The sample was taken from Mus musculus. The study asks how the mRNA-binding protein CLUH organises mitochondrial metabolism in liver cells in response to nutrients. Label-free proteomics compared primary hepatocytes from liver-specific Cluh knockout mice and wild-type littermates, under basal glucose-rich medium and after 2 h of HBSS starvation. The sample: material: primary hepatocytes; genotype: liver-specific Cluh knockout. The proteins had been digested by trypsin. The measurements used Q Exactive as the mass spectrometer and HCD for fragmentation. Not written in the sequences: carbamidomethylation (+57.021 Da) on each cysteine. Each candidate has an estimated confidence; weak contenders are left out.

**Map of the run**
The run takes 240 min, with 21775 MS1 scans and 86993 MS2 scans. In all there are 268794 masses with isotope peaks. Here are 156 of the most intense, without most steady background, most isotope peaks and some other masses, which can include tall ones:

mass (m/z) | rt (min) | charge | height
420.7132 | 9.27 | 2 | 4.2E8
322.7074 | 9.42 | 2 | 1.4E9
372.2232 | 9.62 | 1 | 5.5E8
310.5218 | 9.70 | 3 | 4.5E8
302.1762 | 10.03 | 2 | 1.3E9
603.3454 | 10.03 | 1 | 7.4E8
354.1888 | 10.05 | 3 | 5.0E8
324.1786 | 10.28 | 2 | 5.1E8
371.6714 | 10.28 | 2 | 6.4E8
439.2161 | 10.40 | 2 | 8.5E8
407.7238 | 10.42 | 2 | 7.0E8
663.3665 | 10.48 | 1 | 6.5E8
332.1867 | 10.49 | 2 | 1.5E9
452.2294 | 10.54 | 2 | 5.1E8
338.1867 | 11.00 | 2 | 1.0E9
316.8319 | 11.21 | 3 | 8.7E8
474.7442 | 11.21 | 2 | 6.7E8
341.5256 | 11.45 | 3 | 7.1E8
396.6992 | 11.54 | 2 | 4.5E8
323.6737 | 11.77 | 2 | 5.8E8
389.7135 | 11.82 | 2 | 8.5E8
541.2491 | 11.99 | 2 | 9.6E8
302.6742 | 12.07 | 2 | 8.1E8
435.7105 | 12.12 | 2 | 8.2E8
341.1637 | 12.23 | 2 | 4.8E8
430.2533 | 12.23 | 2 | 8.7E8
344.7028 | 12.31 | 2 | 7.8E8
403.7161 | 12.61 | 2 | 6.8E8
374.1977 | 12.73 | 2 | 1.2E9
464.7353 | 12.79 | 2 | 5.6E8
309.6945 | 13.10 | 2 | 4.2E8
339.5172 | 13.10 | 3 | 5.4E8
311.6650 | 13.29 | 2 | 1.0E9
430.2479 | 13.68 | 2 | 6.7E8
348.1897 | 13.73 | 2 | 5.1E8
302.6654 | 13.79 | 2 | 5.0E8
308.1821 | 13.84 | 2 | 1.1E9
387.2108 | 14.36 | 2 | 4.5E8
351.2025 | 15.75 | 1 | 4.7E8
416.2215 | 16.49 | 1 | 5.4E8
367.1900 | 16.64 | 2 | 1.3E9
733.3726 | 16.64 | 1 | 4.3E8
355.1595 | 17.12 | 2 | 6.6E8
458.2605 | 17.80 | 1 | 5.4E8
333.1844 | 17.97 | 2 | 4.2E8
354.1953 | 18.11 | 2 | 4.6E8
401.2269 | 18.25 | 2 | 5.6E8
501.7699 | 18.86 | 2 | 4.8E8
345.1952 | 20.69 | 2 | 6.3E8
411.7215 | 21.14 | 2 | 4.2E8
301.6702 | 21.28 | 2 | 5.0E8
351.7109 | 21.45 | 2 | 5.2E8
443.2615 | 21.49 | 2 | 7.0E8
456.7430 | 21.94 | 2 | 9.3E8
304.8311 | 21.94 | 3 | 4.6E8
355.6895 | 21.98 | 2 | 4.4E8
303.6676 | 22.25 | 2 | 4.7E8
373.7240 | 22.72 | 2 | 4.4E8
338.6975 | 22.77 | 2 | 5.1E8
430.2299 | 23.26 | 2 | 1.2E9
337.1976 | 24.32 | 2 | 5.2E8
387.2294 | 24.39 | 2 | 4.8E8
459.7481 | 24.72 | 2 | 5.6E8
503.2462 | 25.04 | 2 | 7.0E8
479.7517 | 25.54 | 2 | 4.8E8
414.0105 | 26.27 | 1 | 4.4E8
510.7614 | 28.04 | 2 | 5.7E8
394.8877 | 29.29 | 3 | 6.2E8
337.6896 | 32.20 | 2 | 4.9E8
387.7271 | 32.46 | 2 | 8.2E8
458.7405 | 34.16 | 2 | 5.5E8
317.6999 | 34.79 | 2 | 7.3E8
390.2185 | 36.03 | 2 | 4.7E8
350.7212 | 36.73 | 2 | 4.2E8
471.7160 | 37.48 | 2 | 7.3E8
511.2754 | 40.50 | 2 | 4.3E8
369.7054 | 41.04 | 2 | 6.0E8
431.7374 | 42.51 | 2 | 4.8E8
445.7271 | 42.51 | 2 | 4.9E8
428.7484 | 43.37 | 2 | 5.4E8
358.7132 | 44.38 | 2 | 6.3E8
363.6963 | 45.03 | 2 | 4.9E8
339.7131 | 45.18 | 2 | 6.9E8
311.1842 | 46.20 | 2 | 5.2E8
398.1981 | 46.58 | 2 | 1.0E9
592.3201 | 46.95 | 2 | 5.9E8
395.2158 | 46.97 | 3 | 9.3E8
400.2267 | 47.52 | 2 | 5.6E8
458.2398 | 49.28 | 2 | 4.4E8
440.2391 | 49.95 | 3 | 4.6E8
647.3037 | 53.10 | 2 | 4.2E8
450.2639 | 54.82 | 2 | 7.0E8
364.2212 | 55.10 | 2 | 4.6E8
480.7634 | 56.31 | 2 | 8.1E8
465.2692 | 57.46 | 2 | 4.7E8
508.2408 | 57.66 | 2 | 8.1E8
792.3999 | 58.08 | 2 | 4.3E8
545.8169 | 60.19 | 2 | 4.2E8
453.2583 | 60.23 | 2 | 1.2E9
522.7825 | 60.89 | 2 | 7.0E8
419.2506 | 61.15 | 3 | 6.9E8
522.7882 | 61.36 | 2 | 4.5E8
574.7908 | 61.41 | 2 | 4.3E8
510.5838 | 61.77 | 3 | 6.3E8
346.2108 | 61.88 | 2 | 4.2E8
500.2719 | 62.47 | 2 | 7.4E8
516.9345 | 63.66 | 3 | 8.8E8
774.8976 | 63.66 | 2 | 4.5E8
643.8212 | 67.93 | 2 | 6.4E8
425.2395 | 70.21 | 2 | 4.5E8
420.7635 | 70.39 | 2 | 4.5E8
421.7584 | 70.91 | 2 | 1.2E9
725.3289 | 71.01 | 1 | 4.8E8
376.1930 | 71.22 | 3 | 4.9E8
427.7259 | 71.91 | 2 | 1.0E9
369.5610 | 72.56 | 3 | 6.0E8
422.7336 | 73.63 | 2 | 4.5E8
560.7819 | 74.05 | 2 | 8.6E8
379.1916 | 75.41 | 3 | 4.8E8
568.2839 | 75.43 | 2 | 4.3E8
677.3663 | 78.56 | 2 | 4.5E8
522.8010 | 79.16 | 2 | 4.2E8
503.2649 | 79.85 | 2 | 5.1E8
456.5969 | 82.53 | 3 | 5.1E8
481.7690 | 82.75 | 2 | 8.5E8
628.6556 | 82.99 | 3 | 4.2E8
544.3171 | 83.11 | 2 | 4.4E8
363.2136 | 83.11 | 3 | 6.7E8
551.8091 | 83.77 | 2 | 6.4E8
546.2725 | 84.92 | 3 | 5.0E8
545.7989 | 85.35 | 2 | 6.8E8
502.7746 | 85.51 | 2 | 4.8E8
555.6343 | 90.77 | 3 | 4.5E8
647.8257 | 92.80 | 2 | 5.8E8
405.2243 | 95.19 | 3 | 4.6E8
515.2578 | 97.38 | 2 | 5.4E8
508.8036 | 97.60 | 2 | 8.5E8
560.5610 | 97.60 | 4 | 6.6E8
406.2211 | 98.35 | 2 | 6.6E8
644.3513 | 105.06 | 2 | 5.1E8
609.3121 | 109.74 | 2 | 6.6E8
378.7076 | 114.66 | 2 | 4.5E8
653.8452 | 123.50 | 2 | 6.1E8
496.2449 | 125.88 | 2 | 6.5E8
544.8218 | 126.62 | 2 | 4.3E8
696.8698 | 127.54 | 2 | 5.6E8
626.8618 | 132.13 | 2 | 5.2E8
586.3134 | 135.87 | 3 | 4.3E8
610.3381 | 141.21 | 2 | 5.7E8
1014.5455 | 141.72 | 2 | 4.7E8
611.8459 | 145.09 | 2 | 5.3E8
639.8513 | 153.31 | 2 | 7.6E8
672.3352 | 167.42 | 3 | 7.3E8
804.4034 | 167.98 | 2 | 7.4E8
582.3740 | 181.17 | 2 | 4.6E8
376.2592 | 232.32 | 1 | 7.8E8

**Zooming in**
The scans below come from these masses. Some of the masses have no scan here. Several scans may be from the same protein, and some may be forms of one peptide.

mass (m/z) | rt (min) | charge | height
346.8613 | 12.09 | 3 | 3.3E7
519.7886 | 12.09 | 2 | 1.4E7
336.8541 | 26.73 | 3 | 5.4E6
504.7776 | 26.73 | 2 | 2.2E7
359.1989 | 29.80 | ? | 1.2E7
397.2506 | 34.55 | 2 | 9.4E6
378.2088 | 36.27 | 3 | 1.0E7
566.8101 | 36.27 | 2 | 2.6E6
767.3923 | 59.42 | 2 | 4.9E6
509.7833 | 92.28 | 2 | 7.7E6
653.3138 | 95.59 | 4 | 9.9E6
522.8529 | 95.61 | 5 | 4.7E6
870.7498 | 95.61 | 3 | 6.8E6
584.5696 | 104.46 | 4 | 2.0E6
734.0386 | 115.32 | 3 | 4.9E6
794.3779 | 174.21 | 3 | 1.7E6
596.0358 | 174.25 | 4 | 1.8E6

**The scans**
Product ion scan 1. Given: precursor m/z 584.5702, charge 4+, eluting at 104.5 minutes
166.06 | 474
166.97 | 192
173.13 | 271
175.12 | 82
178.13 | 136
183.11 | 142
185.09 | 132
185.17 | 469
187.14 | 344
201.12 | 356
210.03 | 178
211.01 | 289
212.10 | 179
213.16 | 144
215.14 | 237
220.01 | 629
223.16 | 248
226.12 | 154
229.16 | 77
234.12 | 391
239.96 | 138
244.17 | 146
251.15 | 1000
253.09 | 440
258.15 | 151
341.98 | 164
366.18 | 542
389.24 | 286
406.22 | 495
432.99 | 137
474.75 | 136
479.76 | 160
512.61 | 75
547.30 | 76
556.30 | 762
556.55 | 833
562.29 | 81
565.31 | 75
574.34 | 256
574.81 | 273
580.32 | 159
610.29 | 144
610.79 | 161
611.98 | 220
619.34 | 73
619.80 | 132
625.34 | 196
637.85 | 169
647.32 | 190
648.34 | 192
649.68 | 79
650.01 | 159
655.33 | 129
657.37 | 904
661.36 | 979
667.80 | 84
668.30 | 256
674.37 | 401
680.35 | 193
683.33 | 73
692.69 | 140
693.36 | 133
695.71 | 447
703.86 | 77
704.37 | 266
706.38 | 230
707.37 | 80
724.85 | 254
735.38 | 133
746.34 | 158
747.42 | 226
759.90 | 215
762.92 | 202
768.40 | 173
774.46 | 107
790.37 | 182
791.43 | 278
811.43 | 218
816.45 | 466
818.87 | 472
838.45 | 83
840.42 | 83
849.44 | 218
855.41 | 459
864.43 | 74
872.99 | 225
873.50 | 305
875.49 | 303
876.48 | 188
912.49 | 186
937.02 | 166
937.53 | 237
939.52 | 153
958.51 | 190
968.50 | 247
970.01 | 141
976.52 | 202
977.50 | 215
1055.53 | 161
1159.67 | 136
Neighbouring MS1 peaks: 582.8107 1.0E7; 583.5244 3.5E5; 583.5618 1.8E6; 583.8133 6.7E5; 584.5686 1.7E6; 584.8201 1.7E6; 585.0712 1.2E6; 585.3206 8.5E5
Proposed peptide: IHDPQLLTERALHHGIDLEK, probability 99%
Assignments: 223.16 [a2]; 251.15 [b2]; 258.15 [y2-H2O]; 366.18 [b3]; 389.24 [y3]; 406.22 [y7++]; 474.75 [y8++]; 556.30 [y19++++]; 556.55 [y19++++ isotope]; 580.32 [p-NH3++++]; 637.85 [b11++]; 649.68 [b17+++]; 650.01 [b17+++ isotope]; 657.37 [y17+++]; 674.37 [y6]; 695.71 [y18+++]; 704.37 [b6]; 759.90 [y13++]; 762.92 [b13++]; 811.43 [y7]; 816.45 [y14++]; 872.99 [y15++]; 873.50 [y15++ isotope]; 937.02 [y16++]

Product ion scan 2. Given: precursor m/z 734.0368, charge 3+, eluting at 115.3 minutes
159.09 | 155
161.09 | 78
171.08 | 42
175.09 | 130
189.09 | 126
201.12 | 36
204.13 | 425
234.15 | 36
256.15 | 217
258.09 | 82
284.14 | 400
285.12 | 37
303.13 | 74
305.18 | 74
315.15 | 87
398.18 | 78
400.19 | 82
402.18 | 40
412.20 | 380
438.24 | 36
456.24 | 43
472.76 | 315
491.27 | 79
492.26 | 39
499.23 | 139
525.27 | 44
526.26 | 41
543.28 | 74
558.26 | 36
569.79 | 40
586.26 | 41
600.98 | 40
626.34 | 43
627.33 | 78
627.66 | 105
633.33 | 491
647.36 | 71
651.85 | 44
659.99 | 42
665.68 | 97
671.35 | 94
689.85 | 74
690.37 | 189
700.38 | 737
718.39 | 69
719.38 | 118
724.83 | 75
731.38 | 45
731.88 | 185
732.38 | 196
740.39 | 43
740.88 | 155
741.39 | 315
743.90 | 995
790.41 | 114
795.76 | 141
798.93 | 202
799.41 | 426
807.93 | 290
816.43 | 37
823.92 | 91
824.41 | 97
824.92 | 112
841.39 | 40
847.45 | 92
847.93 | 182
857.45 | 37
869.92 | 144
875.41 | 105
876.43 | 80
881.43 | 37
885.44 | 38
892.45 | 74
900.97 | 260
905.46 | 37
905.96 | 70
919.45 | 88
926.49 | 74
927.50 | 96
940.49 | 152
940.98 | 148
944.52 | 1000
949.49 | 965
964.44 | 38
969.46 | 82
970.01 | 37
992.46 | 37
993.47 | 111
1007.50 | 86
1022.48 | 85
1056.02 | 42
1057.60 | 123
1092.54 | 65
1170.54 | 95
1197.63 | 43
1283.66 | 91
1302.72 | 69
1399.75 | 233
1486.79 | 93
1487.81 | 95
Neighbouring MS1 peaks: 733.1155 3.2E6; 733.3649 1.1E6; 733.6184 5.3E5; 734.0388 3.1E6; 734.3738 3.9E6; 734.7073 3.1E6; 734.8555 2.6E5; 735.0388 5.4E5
Proposed peptide: TSNPWQSPSGTLPALRTSDGK, probability 99%
Assignments: 159.09 [imm(W)]; 161.09 [a2]; 171.08 [b2-H2O]; 189.09 [b2]; 204.13 [y2]; 256.15 [internal PW-CO]; 284.14 [internal PW]; 285.12 [b3-H2O]; 303.13 [b3]; 315.15 [internal WQ]; 398.18 [internal NPW]; 400.19 [b4]; 402.18 [internal WQS]; 412.20 [internal PWQ]; 456.24 [internal PSGTL]; 472.76 [y9++]; 499.23 [internal PWQS]; 586.26 [b5]; 633.33 [y18+++]; 651.85 [y13++]; 671.35 [y19+++]; 700.38 [y14++]; 743.90 [y15++]; 798.93 [y16-H2O++]; 799.41 [y16-NH3++]; 807.93 [y16++]; 892.45 [y17-NH3++]; 900.97 [y17++]; 927.50 [y9-NH3]; 940.49 [y18-H2O++]; 940.98 [y18-NH3++]; 944.52 [y9]; 949.49 [y18++]; 1057.60 [y10]; 1399.75 [y14]; 1486.79 [y15]

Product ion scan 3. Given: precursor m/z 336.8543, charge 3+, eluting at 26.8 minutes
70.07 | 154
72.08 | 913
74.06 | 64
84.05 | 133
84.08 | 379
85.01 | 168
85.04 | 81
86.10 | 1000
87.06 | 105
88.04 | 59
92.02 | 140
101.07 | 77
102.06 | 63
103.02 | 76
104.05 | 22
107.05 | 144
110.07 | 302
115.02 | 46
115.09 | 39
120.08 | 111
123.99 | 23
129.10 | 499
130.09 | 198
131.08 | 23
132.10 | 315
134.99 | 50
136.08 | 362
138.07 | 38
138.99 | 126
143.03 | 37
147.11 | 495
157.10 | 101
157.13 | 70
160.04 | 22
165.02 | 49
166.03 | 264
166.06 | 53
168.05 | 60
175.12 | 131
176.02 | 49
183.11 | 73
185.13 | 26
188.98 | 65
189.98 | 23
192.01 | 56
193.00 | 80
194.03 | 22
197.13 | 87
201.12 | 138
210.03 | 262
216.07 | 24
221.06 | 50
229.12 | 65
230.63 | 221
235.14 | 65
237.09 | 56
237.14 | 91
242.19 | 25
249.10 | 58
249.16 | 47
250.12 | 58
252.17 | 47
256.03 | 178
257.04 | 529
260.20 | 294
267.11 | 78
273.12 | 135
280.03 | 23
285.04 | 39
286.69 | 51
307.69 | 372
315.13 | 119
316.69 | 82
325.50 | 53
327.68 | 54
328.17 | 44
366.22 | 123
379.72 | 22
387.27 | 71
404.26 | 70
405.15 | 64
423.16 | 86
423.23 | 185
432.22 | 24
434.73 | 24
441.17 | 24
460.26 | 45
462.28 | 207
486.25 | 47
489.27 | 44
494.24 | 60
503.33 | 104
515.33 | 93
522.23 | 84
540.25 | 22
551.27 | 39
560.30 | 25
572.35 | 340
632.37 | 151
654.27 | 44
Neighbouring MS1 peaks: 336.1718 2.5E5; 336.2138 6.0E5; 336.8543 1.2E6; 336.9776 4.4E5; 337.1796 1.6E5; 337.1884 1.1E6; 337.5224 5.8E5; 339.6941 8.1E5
Proposed peptide: NYVEVTRK, probability 90%
Assignments: 72.08 [imm(V)]; 74.06 [y1++]; 84.05 [imm(E-H2O)]; 84.08 [imm(K-NH3)]; 87.06 [a1]; 102.06 [imm(E)]; 129.10 [y1-H2O]; 130.09 [y1-NH3]; 136.08 [imm(Y)]; 147.11 [y1]; 250.12 [a2]; 252.17 [y4++]; 307.69 [y5-H2O++]; 316.69 [y5++]; 366.22 [y6++]; 404.26 [y3]; 503.33 [y4]; 632.37 [y5]

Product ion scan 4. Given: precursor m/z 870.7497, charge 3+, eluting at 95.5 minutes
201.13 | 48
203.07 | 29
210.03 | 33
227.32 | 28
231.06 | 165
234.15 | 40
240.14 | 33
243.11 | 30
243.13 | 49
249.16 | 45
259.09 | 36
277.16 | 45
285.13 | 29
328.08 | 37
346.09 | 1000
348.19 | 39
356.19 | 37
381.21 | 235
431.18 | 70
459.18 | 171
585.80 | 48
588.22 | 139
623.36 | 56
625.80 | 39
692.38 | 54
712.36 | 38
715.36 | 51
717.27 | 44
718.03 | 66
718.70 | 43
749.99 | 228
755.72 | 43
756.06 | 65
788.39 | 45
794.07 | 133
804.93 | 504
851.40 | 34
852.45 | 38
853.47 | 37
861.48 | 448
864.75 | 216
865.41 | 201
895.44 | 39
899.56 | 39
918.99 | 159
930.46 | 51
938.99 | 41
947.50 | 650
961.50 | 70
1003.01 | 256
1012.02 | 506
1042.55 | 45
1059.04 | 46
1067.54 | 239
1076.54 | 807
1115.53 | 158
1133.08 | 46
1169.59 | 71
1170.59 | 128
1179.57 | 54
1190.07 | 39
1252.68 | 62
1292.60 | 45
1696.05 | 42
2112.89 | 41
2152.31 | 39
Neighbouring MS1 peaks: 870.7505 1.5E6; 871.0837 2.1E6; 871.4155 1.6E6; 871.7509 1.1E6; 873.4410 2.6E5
Proposed peptide: DDDIEEGDLPEHKRPSAPIDFSK, probability 99%
Assignments: 203.07 [a2]; 231.06 [b2]; 234.15 [y2]; 243.13 [internal IE]; 259.09 [internal EE]; 328.08 [b3-H2O]; 346.09 [b3]; 381.21 [y3]; 431.18 [a4]; 459.18 [b4]; 588.22 [b5]; 623.36 [y11++]; 717.27 [b6]; 755.72 [y20+++]; 756.06 [y20+++ isotope]; 794.07 [y21+++]; 804.93 [y14++]; 852.45 [y15-H2O++]; 861.48 [y15++]; 864.75 [p-H2O+++]; 918.99 [y16++]; 938.99 [y17-NH3++]; 947.50 [y17++]; 961.50 [y9]; 1003.01 [y18-H2O++]; 1012.02 [y18++]; 1067.54 [y19-H2O++]; 1076.54 [y19++]; 1115.53 [b20++]; 1133.08 [y20++]

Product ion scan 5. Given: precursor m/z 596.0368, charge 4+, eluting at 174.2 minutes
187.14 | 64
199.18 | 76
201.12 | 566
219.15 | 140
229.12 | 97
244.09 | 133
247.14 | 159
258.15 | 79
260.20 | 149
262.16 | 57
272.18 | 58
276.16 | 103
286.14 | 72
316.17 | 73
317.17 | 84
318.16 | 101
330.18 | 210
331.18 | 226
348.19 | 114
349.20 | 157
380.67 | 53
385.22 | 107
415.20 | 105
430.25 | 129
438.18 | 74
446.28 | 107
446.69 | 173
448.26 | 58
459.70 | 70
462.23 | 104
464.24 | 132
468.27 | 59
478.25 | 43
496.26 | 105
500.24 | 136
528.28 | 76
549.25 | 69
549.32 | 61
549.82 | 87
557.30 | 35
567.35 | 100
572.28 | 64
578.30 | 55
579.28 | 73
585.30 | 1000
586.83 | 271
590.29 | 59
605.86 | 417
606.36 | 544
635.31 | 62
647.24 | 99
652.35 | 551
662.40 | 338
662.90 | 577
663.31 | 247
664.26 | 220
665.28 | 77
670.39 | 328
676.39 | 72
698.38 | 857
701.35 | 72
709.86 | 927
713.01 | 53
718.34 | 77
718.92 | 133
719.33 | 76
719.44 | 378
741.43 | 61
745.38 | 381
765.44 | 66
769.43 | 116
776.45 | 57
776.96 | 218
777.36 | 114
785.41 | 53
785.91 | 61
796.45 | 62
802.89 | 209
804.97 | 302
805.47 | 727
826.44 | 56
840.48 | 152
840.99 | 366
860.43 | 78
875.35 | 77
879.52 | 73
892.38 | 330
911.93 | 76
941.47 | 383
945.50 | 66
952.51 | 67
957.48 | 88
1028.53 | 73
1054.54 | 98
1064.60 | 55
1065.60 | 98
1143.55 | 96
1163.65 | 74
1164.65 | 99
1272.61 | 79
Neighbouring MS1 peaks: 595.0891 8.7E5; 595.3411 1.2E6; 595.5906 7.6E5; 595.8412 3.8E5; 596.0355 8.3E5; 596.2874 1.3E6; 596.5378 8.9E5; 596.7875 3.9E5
Proposed peptide: DIRDYNDADMARLLEQWEK, probability 99%
Assignments: 201.12 [a2]; 229.12 [b2]; 258.15 [y2-H2O]; 276.16 [y2]; 380.67 [b6-NH3++]; 385.22 [b3]; 438.18 [b7-NH3++]; 446.69 [b7++]; 462.23 [y3]; 500.24 [b4]; 549.25 [internal RDYN]; 572.28 [y4-H2O]; 586.83 [y9++]; 590.29 [y4]; 635.31 [a5]; 652.35 [y10++]; 663.31 [b5]; 701.35 [y11-NH3++]; 709.86 [y11++]; 718.34 [y17+++]; 719.33 [y5]; 745.38 [y12++]; 777.36 [b6]; 802.89 [y13++]; 875.35 [b7-NH3]; 892.38 [b7]; 945.50 [y7]
Likely interfering peptide: REELGLAGDLILRPNNGIWIK, charge 4, m/z 595.09; its peaks: 260.20 [y2]; 415.20 [b3]; 446.28 [y3]; 528.28 [b4]; 585.30 [b5]; 698.38 [b6]; 769.43 [b7]; 826.44 [b8]; 941.47 [b9]

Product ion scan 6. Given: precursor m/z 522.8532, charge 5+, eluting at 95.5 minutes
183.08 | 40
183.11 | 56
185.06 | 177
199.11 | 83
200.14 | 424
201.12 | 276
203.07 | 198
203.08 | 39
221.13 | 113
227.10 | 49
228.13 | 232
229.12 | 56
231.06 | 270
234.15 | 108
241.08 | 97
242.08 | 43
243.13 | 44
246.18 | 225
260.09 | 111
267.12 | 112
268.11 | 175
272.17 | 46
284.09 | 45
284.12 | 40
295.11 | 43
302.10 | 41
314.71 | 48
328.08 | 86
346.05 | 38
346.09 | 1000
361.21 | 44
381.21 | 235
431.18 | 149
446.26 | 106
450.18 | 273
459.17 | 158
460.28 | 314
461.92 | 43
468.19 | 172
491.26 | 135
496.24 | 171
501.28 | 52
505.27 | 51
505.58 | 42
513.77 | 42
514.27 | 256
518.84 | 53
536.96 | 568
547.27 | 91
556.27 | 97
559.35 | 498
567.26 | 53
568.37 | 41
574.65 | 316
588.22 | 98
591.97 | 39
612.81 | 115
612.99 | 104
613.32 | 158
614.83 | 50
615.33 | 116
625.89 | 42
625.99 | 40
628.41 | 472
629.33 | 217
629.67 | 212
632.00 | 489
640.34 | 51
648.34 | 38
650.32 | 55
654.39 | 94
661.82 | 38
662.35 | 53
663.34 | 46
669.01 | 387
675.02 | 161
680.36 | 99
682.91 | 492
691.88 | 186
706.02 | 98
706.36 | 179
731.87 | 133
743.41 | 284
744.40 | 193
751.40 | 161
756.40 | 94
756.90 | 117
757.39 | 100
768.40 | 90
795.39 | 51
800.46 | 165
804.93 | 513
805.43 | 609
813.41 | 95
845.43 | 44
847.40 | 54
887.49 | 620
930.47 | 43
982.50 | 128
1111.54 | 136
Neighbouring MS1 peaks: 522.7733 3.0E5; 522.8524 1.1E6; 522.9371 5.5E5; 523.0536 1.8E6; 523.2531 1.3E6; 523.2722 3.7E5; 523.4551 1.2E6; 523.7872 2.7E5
The same neutral mass as scan 4, in a different charge state and at about the same time. The peaks in common include scan 4's b2, b3, b4, b5, y2, y3 and y14++.
Proposed peptide: DDDIEEGDLPEHKRPSAPIDFSK, probability 98%
Assignments: 203.07 [a2]; 231.06 [b2]; 234.15 [y2]; 284.09 [internal EGD-H2O]; 302.10 [internal EGD]; 328.08 [b3-H2O]; 346.09 [b3]; 381.21 [y3]; 431.18 [a4]; 459.17 [b4]; 496.24 [y4]; 536.96 [y14+++]; 574.65 [y15+++]; 588.22 [b5]; 612.99 [y16+++]; 613.32 [y16+++ isotope]; 632.00 [y17+++]; 675.02 [y18+++]; 691.88 [y12++]; 756.40 [y13++]; 756.90 [y13++ isotope]; 804.93 [y14++]; 805.43 [y14++ isotope]

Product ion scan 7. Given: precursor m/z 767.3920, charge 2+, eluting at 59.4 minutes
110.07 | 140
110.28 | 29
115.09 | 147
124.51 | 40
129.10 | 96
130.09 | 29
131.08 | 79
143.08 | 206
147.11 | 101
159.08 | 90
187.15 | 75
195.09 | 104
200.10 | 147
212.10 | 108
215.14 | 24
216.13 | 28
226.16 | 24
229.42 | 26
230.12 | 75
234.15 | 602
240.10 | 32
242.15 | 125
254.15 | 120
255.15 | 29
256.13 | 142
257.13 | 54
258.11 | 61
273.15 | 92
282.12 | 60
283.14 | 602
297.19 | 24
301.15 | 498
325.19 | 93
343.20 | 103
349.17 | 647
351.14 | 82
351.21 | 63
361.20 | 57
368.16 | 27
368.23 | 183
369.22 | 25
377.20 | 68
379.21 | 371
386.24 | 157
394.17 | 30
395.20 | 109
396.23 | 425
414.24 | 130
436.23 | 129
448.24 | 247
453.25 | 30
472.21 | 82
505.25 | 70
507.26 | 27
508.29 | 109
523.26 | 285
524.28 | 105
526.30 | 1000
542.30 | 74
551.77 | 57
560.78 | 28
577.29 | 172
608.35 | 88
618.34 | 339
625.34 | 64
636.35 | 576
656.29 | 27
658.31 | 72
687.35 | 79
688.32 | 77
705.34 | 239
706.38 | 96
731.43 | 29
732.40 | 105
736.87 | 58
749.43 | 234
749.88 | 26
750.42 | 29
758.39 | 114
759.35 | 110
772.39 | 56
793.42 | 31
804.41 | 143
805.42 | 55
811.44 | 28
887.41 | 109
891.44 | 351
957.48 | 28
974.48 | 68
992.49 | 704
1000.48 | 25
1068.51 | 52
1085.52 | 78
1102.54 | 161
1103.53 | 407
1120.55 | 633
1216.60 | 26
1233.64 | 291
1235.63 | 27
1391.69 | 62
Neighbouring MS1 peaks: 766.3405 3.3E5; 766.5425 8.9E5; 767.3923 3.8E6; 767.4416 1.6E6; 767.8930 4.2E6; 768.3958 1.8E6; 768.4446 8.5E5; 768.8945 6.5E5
Proposed peptide: no peptide assigned

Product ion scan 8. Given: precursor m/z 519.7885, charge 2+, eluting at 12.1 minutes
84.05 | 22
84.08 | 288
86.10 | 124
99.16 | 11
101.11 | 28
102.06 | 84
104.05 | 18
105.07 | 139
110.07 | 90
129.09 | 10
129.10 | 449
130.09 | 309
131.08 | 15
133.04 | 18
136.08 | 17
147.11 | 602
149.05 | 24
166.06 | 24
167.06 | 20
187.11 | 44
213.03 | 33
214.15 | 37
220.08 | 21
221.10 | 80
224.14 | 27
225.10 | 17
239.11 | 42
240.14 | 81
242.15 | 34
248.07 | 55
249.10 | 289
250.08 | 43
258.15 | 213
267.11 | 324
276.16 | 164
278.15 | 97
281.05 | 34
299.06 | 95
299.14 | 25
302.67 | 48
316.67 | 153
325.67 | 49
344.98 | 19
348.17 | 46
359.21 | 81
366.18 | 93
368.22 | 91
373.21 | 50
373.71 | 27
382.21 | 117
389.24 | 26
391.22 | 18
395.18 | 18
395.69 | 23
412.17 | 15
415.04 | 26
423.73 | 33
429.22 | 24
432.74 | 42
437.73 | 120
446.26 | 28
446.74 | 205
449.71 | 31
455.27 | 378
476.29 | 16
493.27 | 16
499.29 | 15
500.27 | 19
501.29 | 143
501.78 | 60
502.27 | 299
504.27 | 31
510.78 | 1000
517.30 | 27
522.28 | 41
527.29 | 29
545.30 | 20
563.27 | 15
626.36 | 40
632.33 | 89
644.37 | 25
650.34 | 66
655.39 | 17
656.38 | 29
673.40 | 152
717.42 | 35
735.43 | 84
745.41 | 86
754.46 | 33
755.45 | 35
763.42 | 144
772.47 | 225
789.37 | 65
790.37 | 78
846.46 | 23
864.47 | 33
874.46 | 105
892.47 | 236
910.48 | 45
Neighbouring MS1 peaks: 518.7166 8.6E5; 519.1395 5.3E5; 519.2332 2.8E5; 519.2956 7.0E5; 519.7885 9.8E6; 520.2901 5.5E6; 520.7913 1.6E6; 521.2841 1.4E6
Proposed peptide: EHVRQLEK, probability 99%
Assignments: 84.05 [imm(E-H2O)]; 84.08 [imm(K-NH3)]; 86.10 [imm(L/I)]; 101.11 [imm(K)]; 102.06 [a1]; 110.07 [imm(H)]; 129.10 [y1-H2O]; 130.09 [y1-NH3]; 147.11 [y1]; 214.15 [internal QL-CO]; 239.11 [a2]; 242.15 [internal QL]; 249.10 [b2-H2O]; 258.15 [y2-H2O]; 267.11 [b2]; 276.16 [y2]; 316.67 [b5-H2O++]; 325.67 [b5++]; 348.17 [b3-H2O]; 366.18 [b3]; 382.21 [b6++]; 389.24 [y3]; 437.73 [b7-H2O++]; 446.26 [y7-H2O++]; 446.74 [b7++]; 455.27 [y7++]; 500.27 [y4-NH3]; 504.27 [b4-H2O]; 510.78 [p-H2O++]; 517.30 [y4]; 522.28 [b4]; 527.29 [internal RQLE]; 632.33 [b5-H2O]; 650.34 [b5]; 655.39 [y5-H2O]; 656.38 [y5-NH3]; 673.40 [y5]; 735.43 [a6]; 745.41 [b6-H2O]; 754.46 [y6-H2O]; 755.45 [y6-NH3]; 763.42 [b6]; 772.47 [y6]; 864.47 [a7]; 874.46 [b7-H2O]; 892.47 [b7]

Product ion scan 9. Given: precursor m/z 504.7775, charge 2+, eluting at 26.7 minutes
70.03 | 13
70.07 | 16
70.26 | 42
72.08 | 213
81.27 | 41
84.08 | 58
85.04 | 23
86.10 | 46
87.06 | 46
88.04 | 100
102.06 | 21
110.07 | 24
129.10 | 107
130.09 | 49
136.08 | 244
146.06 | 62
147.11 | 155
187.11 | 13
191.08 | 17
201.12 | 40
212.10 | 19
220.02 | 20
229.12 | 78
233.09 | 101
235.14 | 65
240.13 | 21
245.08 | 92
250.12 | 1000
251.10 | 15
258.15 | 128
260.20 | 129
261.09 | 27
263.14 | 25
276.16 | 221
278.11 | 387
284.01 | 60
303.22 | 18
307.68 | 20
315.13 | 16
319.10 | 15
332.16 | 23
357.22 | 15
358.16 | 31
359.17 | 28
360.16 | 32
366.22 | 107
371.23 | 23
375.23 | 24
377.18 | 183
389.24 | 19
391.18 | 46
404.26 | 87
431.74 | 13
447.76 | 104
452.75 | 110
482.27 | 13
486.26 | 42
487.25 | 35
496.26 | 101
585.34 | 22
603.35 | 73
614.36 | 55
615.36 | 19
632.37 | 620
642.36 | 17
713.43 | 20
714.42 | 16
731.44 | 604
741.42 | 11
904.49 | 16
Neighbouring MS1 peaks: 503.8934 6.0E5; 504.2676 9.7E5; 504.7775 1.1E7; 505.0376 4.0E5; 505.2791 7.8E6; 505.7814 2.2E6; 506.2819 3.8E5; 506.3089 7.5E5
Same neutral mass as scan 3, in a different charge state and at about the same time. Recurring here: scan 3's y1, y3, y5 and y6++.
Proposed peptide: NYVEVTRK, probability 99%
Assignments: 72.08 [imm(V)]; 84.08 [imm(K-NH3)]; 87.06 [a1]; 102.06 [imm(E)]; 129.10 [y1-H2O]; 130.09 [y1-NH3]; 136.08 [imm(Y)]; 147.11 [y1]; 201.12 [internal VT]; 229.12 [internal VE]; 235.14 [internal YV-CO]; 250.12 [a2]; 261.09 [b2-NH3]; 263.14 [internal YV]; 278.11 [b2]; 303.22 [y2]; 307.68 [y5-H2O++]; 357.22 [y6-H2O++]; 359.17 [b3-H2O]; 360.16 [b3-NH3]; 366.22 [y6++]; 377.18 [b3]; 404.26 [y3]; 447.76 [y7++]; 496.26 [p-NH3++]; 614.36 [y5-H2O]; 632.37 [y5]; 713.43 [y6-H2O]; 714.42 [y6-NH3]; 731.44 [y6]

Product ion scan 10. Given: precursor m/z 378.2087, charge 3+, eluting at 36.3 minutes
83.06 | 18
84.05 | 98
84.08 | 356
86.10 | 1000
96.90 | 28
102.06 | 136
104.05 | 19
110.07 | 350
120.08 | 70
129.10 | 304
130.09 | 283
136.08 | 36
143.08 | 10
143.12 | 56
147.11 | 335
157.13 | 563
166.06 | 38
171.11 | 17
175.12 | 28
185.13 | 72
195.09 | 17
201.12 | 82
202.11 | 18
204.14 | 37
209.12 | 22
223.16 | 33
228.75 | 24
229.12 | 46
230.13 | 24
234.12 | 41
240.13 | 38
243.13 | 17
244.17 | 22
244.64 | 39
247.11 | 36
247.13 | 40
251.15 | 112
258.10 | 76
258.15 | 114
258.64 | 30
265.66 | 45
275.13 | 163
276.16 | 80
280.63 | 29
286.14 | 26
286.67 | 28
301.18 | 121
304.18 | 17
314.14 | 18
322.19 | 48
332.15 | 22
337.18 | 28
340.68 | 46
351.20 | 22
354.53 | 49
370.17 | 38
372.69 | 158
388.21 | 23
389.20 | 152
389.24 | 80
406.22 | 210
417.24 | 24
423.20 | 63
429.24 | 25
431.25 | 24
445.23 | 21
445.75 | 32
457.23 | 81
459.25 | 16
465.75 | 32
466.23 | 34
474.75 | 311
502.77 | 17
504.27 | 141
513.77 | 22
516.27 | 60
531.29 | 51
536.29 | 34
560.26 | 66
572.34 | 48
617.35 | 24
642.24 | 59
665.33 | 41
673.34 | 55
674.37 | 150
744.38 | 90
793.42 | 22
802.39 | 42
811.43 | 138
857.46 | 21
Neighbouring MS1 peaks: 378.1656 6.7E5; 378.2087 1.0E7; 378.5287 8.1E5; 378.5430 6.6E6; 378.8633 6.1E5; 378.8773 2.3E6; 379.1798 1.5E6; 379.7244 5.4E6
Relative to scan 1, the neutral mass is about 1202.65 Da lighter. Recurring here: scan 1's y3, y6, y7, y7++ and y8++.
Proposed peptide: ALHHGIDLEK, probability 99%
Assignments: 84.05 [imm(E-H2O)]; 84.08 [imm(K-NH3)]; 86.10 [imm(L/I)]; 102.06 [imm(E)]; 110.07 [imm(H)]; 129.10 [y1-H2O]; 130.09 [y1-NH3]; 143.12 [internal GI-CO]; 147.11 [y1]; 157.13 [a2]; 171.11 [internal GI]; 185.13 [b2]; 195.09 [internal HG]; 201.12 [internal ID-CO]; 223.16 [internal LH-CO]; 229.12 [internal ID]; 230.13 [b4++]; 243.13 [internal LE]; 247.13 [internal HH-CO]; 251.15 [internal LH]; 258.15 [y2-H2O]; 258.64 [b5++]; 275.13 [internal HH]; 276.16 [y2]; 286.14 [internal GID]; 304.18 [b3-H2O]; 322.19 [b3]; 332.15 [internal HHG]; 354.53 [y9+++]; 372.69 [b7++]; 388.21 [internal LHH]; 389.24 [y3]; 406.22 [y7++]; 423.20 [internal HGID]; 429.24 [b8++]; 431.25 [a4]; 445.23 [internal LHHG]; 459.25 [b4]; 465.75 [y8-H2O++]; 466.23 [y8-NH3++]; 474.75 [y8++]; 504.27 [y4]; 516.27 [b5]; 531.29 [y9++]; 617.35 [y5]; 674.37 [y6]; 744.38 [b7]; 793.42 [y7-H2O]; 811.43 [y7]; 857.46 [b8]

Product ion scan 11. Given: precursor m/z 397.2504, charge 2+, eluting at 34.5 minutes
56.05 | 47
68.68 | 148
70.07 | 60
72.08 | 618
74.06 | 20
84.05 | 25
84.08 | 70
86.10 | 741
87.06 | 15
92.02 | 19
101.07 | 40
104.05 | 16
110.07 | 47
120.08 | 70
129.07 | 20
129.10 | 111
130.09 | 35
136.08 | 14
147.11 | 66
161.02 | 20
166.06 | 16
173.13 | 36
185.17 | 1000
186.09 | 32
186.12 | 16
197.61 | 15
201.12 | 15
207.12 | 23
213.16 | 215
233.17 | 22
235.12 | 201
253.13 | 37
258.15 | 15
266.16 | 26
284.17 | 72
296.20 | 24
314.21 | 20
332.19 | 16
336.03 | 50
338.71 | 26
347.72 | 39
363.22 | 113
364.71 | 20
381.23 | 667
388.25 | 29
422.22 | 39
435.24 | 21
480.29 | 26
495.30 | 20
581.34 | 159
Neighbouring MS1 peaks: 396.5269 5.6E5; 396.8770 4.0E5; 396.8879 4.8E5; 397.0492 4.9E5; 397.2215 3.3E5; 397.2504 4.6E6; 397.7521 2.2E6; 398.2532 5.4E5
Proposed peptide: VITVPHK, probability 99%
Assignments: 70.07 [imm(P)]; 72.08 [imm(V)]; 74.06 [imm(T)]; 84.08 [imm(K-NH3)]; 86.10 [imm(L/I)]; 110.07 [imm(H)]; 129.10 [y1-H2O]; 130.09 [y1-NH3]; 147.11 [y1]; 173.13 [internal TV-CO]; 185.17 [a2]; 201.12 [internal TV]; 207.12 [internal PH-CO]; 213.16 [b2]; 235.12 [internal PH]; 266.16 [y2-H2O]; 284.17 [y2]; 296.20 [b3-H2O]; 314.21 [b3]; 338.71 [y6-H2O++]; 347.72 [y6++]; 363.22 [y3-H2O]; 381.23 [y3]; 388.25 [p-H2O++]; 435.24 [internal TVPH]; 480.29 [y4]; 581.34 [y5]

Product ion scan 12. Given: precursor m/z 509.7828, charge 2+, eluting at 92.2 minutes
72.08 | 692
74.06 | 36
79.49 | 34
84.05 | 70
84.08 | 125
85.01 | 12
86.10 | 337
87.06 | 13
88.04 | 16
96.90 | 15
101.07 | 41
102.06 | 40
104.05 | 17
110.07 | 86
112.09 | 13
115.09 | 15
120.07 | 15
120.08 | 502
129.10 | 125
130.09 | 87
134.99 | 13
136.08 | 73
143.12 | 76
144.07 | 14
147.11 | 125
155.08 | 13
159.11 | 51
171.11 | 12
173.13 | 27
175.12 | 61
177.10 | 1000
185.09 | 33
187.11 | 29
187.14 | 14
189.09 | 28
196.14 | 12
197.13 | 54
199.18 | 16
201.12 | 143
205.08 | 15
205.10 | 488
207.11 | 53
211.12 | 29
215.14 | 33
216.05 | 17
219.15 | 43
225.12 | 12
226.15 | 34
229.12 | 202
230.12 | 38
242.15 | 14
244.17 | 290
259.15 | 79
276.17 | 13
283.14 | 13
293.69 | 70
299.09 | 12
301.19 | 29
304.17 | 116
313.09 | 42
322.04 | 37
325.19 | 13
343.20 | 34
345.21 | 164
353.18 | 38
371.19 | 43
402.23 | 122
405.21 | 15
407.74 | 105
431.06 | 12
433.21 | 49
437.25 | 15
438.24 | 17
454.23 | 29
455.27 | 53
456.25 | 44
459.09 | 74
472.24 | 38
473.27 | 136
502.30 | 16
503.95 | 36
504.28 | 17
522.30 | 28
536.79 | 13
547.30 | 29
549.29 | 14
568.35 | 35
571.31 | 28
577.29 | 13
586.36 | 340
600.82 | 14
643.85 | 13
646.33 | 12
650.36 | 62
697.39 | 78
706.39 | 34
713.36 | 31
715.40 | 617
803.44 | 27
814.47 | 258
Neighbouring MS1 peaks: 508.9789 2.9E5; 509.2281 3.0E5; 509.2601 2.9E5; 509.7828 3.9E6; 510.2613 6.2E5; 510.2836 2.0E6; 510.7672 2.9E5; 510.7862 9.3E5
Proposed peptide: GFVEIQTPK, probability 99%
Assignments: 72.08 [imm(V)]; 74.06 [imm(T)]; 84.05 [imm(E-H2O)]; 84.08 [imm(K-NH3)]; 86.10 [imm(L/I)]; 101.07 [imm(Q)]; 102.06 [imm(E)]; 120.08 [imm(F)]; 129.10 [y1-H2O]; 130.09 [y1-NH3]; 147.11 [y1]; 177.10 [a2]; 201.12 [internal VE-CO]; 205.10 [b2]; 226.15 [y2-H2O]; 229.12 [internal VE]; 230.12 [internal QT]; 242.15 [internal IQ]; 244.17 [y2]; 276.17 [a3]; 304.17 [b3]; 325.19 [internal IQT-H2O]; 343.20 [internal IQT]; 345.21 [y3]; 353.18 [internal EIQ-H2O]; 371.19 [internal EIQ]; 405.21 [a4]; 433.21 [b4]; 455.27 [y4-H2O]; 456.25 [y4-NH3]; 472.24 [internal EIQT]; 473.27 [y4]; 568.35 [y5-H2O]; 586.36 [y5]; 697.39 [y6-H2O]; 715.40 [y6]; 814.47 [y7]

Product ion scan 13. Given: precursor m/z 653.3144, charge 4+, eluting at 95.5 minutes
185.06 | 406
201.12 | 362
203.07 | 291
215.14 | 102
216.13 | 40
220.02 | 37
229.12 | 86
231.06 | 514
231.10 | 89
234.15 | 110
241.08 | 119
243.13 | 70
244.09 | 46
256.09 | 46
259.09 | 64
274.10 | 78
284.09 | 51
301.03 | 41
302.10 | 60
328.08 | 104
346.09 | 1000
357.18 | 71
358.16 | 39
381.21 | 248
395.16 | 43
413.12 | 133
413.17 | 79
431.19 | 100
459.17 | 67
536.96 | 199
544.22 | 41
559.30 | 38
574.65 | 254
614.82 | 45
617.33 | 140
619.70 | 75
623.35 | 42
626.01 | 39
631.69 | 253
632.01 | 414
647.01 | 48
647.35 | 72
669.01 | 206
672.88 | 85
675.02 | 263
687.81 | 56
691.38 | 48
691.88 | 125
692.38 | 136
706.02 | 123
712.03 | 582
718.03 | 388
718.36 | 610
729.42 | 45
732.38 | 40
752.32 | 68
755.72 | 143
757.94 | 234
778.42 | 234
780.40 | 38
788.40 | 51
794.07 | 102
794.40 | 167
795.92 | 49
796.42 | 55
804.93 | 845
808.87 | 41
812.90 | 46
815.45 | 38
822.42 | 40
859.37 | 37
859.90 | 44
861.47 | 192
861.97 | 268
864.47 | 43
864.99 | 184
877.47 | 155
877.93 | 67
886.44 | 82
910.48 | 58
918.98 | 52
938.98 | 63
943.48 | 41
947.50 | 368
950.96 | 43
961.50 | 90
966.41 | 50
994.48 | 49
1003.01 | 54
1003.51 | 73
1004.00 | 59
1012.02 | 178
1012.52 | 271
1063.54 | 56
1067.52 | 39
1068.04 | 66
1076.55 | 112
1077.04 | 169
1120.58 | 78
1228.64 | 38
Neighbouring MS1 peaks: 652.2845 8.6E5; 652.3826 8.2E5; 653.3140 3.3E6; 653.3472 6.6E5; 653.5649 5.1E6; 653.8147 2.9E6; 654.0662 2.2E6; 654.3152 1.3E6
The same neutral mass as scan 6, at another charge and at about the same time. Recurring here: that scan's b4, y2, y3, y12++, y14++, y14+++, y15+++ and y18+++.
Proposed peptide: DDDIEEGDLPEHKRPSAPIDFSK, probability 99%
Assignments: 201.12 [internal DI-CO]; 203.07 [a2]; 215.14 [internal IE-CO]; 216.13 [y2-H2O]; 229.12 [internal DI]; 231.06 [b2]; 231.10 [internal EE-CO]; 234.15 [y2]; 241.08 [internal EE-H2O]; 243.13 [internal IE]; 259.09 [internal EE]; 284.09 [internal EGD-H2O]; 302.10 [internal EGD]; 328.08 [b3-H2O]; 346.09 [b3]; 358.16 [internal DIE]; 381.21 [y3]; 459.17 [b4]; 536.96 [y14+++]; 559.30 [y10++]; 574.65 [y15+++]; 623.35 [y11++]; 675.02 [y18+++]; 691.88 [y12++]; 692.38 [y12++ isotope]; 718.03 [y19+++]; 718.36 [y19+++ isotope]; 755.72 [y20+++]; 794.07 [y21+++]; 794.40 [y21+++ isotope]; 795.92 [y14-H2O++]; 796.42 [y14-NH3++]; 804.93 [y14++]; 861.47 [y15++]; 861.97 [y15++ isotope]; 910.48 [y16-NH3++]; 918.98 [y16++]; 938.98 [y17-NH3++]; 947.50 [y17++]; 961.50 [y9]; 1003.01 [y18-H2O++]; 1003.51 [y18-NH3++]; 1012.02 [y18++]; 1012.52 [y18++ isotope]; 1076.55 [y19++]

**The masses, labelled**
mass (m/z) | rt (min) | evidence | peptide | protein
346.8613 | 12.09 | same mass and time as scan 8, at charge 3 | EHVRQLEK | Psmd3
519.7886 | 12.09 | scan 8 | EHVRQLEK | Psmd3
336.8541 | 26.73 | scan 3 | NYVEVTRK | Mtx1
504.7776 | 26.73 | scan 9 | NYVEVTRK | Mtx1
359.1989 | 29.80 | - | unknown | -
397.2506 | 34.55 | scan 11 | VITVPHK | a variant or close relative of Mtx1
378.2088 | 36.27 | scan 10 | ALHHGIDLEK | Dars1
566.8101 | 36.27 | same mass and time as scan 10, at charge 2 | ALHHGIDLEK | Dars1
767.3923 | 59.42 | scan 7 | unknown | -
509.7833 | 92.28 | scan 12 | GFVEIQTPK | Dars1
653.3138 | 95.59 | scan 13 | DDDIEEGDLPEHKRPSAPIDFSK | Mesd
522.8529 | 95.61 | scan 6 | DDDIEEGDLPEHKRPSAPIDFSK | Mesd
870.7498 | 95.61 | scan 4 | DDDIEEGDLPEHKRPSAPIDFSK | Mesd
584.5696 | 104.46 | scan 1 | IHDPQLLTERALHHGIDLEK | Dars1
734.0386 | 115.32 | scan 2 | TSNPWQSPSGTLPALRTSDGK | Mtx1
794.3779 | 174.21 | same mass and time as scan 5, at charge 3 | DIRDYNDADMARLLEQWEK | Mesd
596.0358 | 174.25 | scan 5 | DIRDYNDADMARLLEQWEK | Mesd

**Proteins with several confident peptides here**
- Scans 1, 10 and 12: 3 peptides of Aspartate--tRNA ligase, cytoplasmic (Dars1, Q922B2). These scans cover residues 214-222 and 432-451 of its 501 residues.
- Scans 2, 3, 9 and 11: 3 peptides of Metaxin-1 (Mtx1, P47802) or of its close relatives.
- Scans 4, 5, 6 and 13: 2 peptides of LRP chaperone MESD (Mesd, Q9ERE7). These scans cover residues 45-86 of its 224 residues.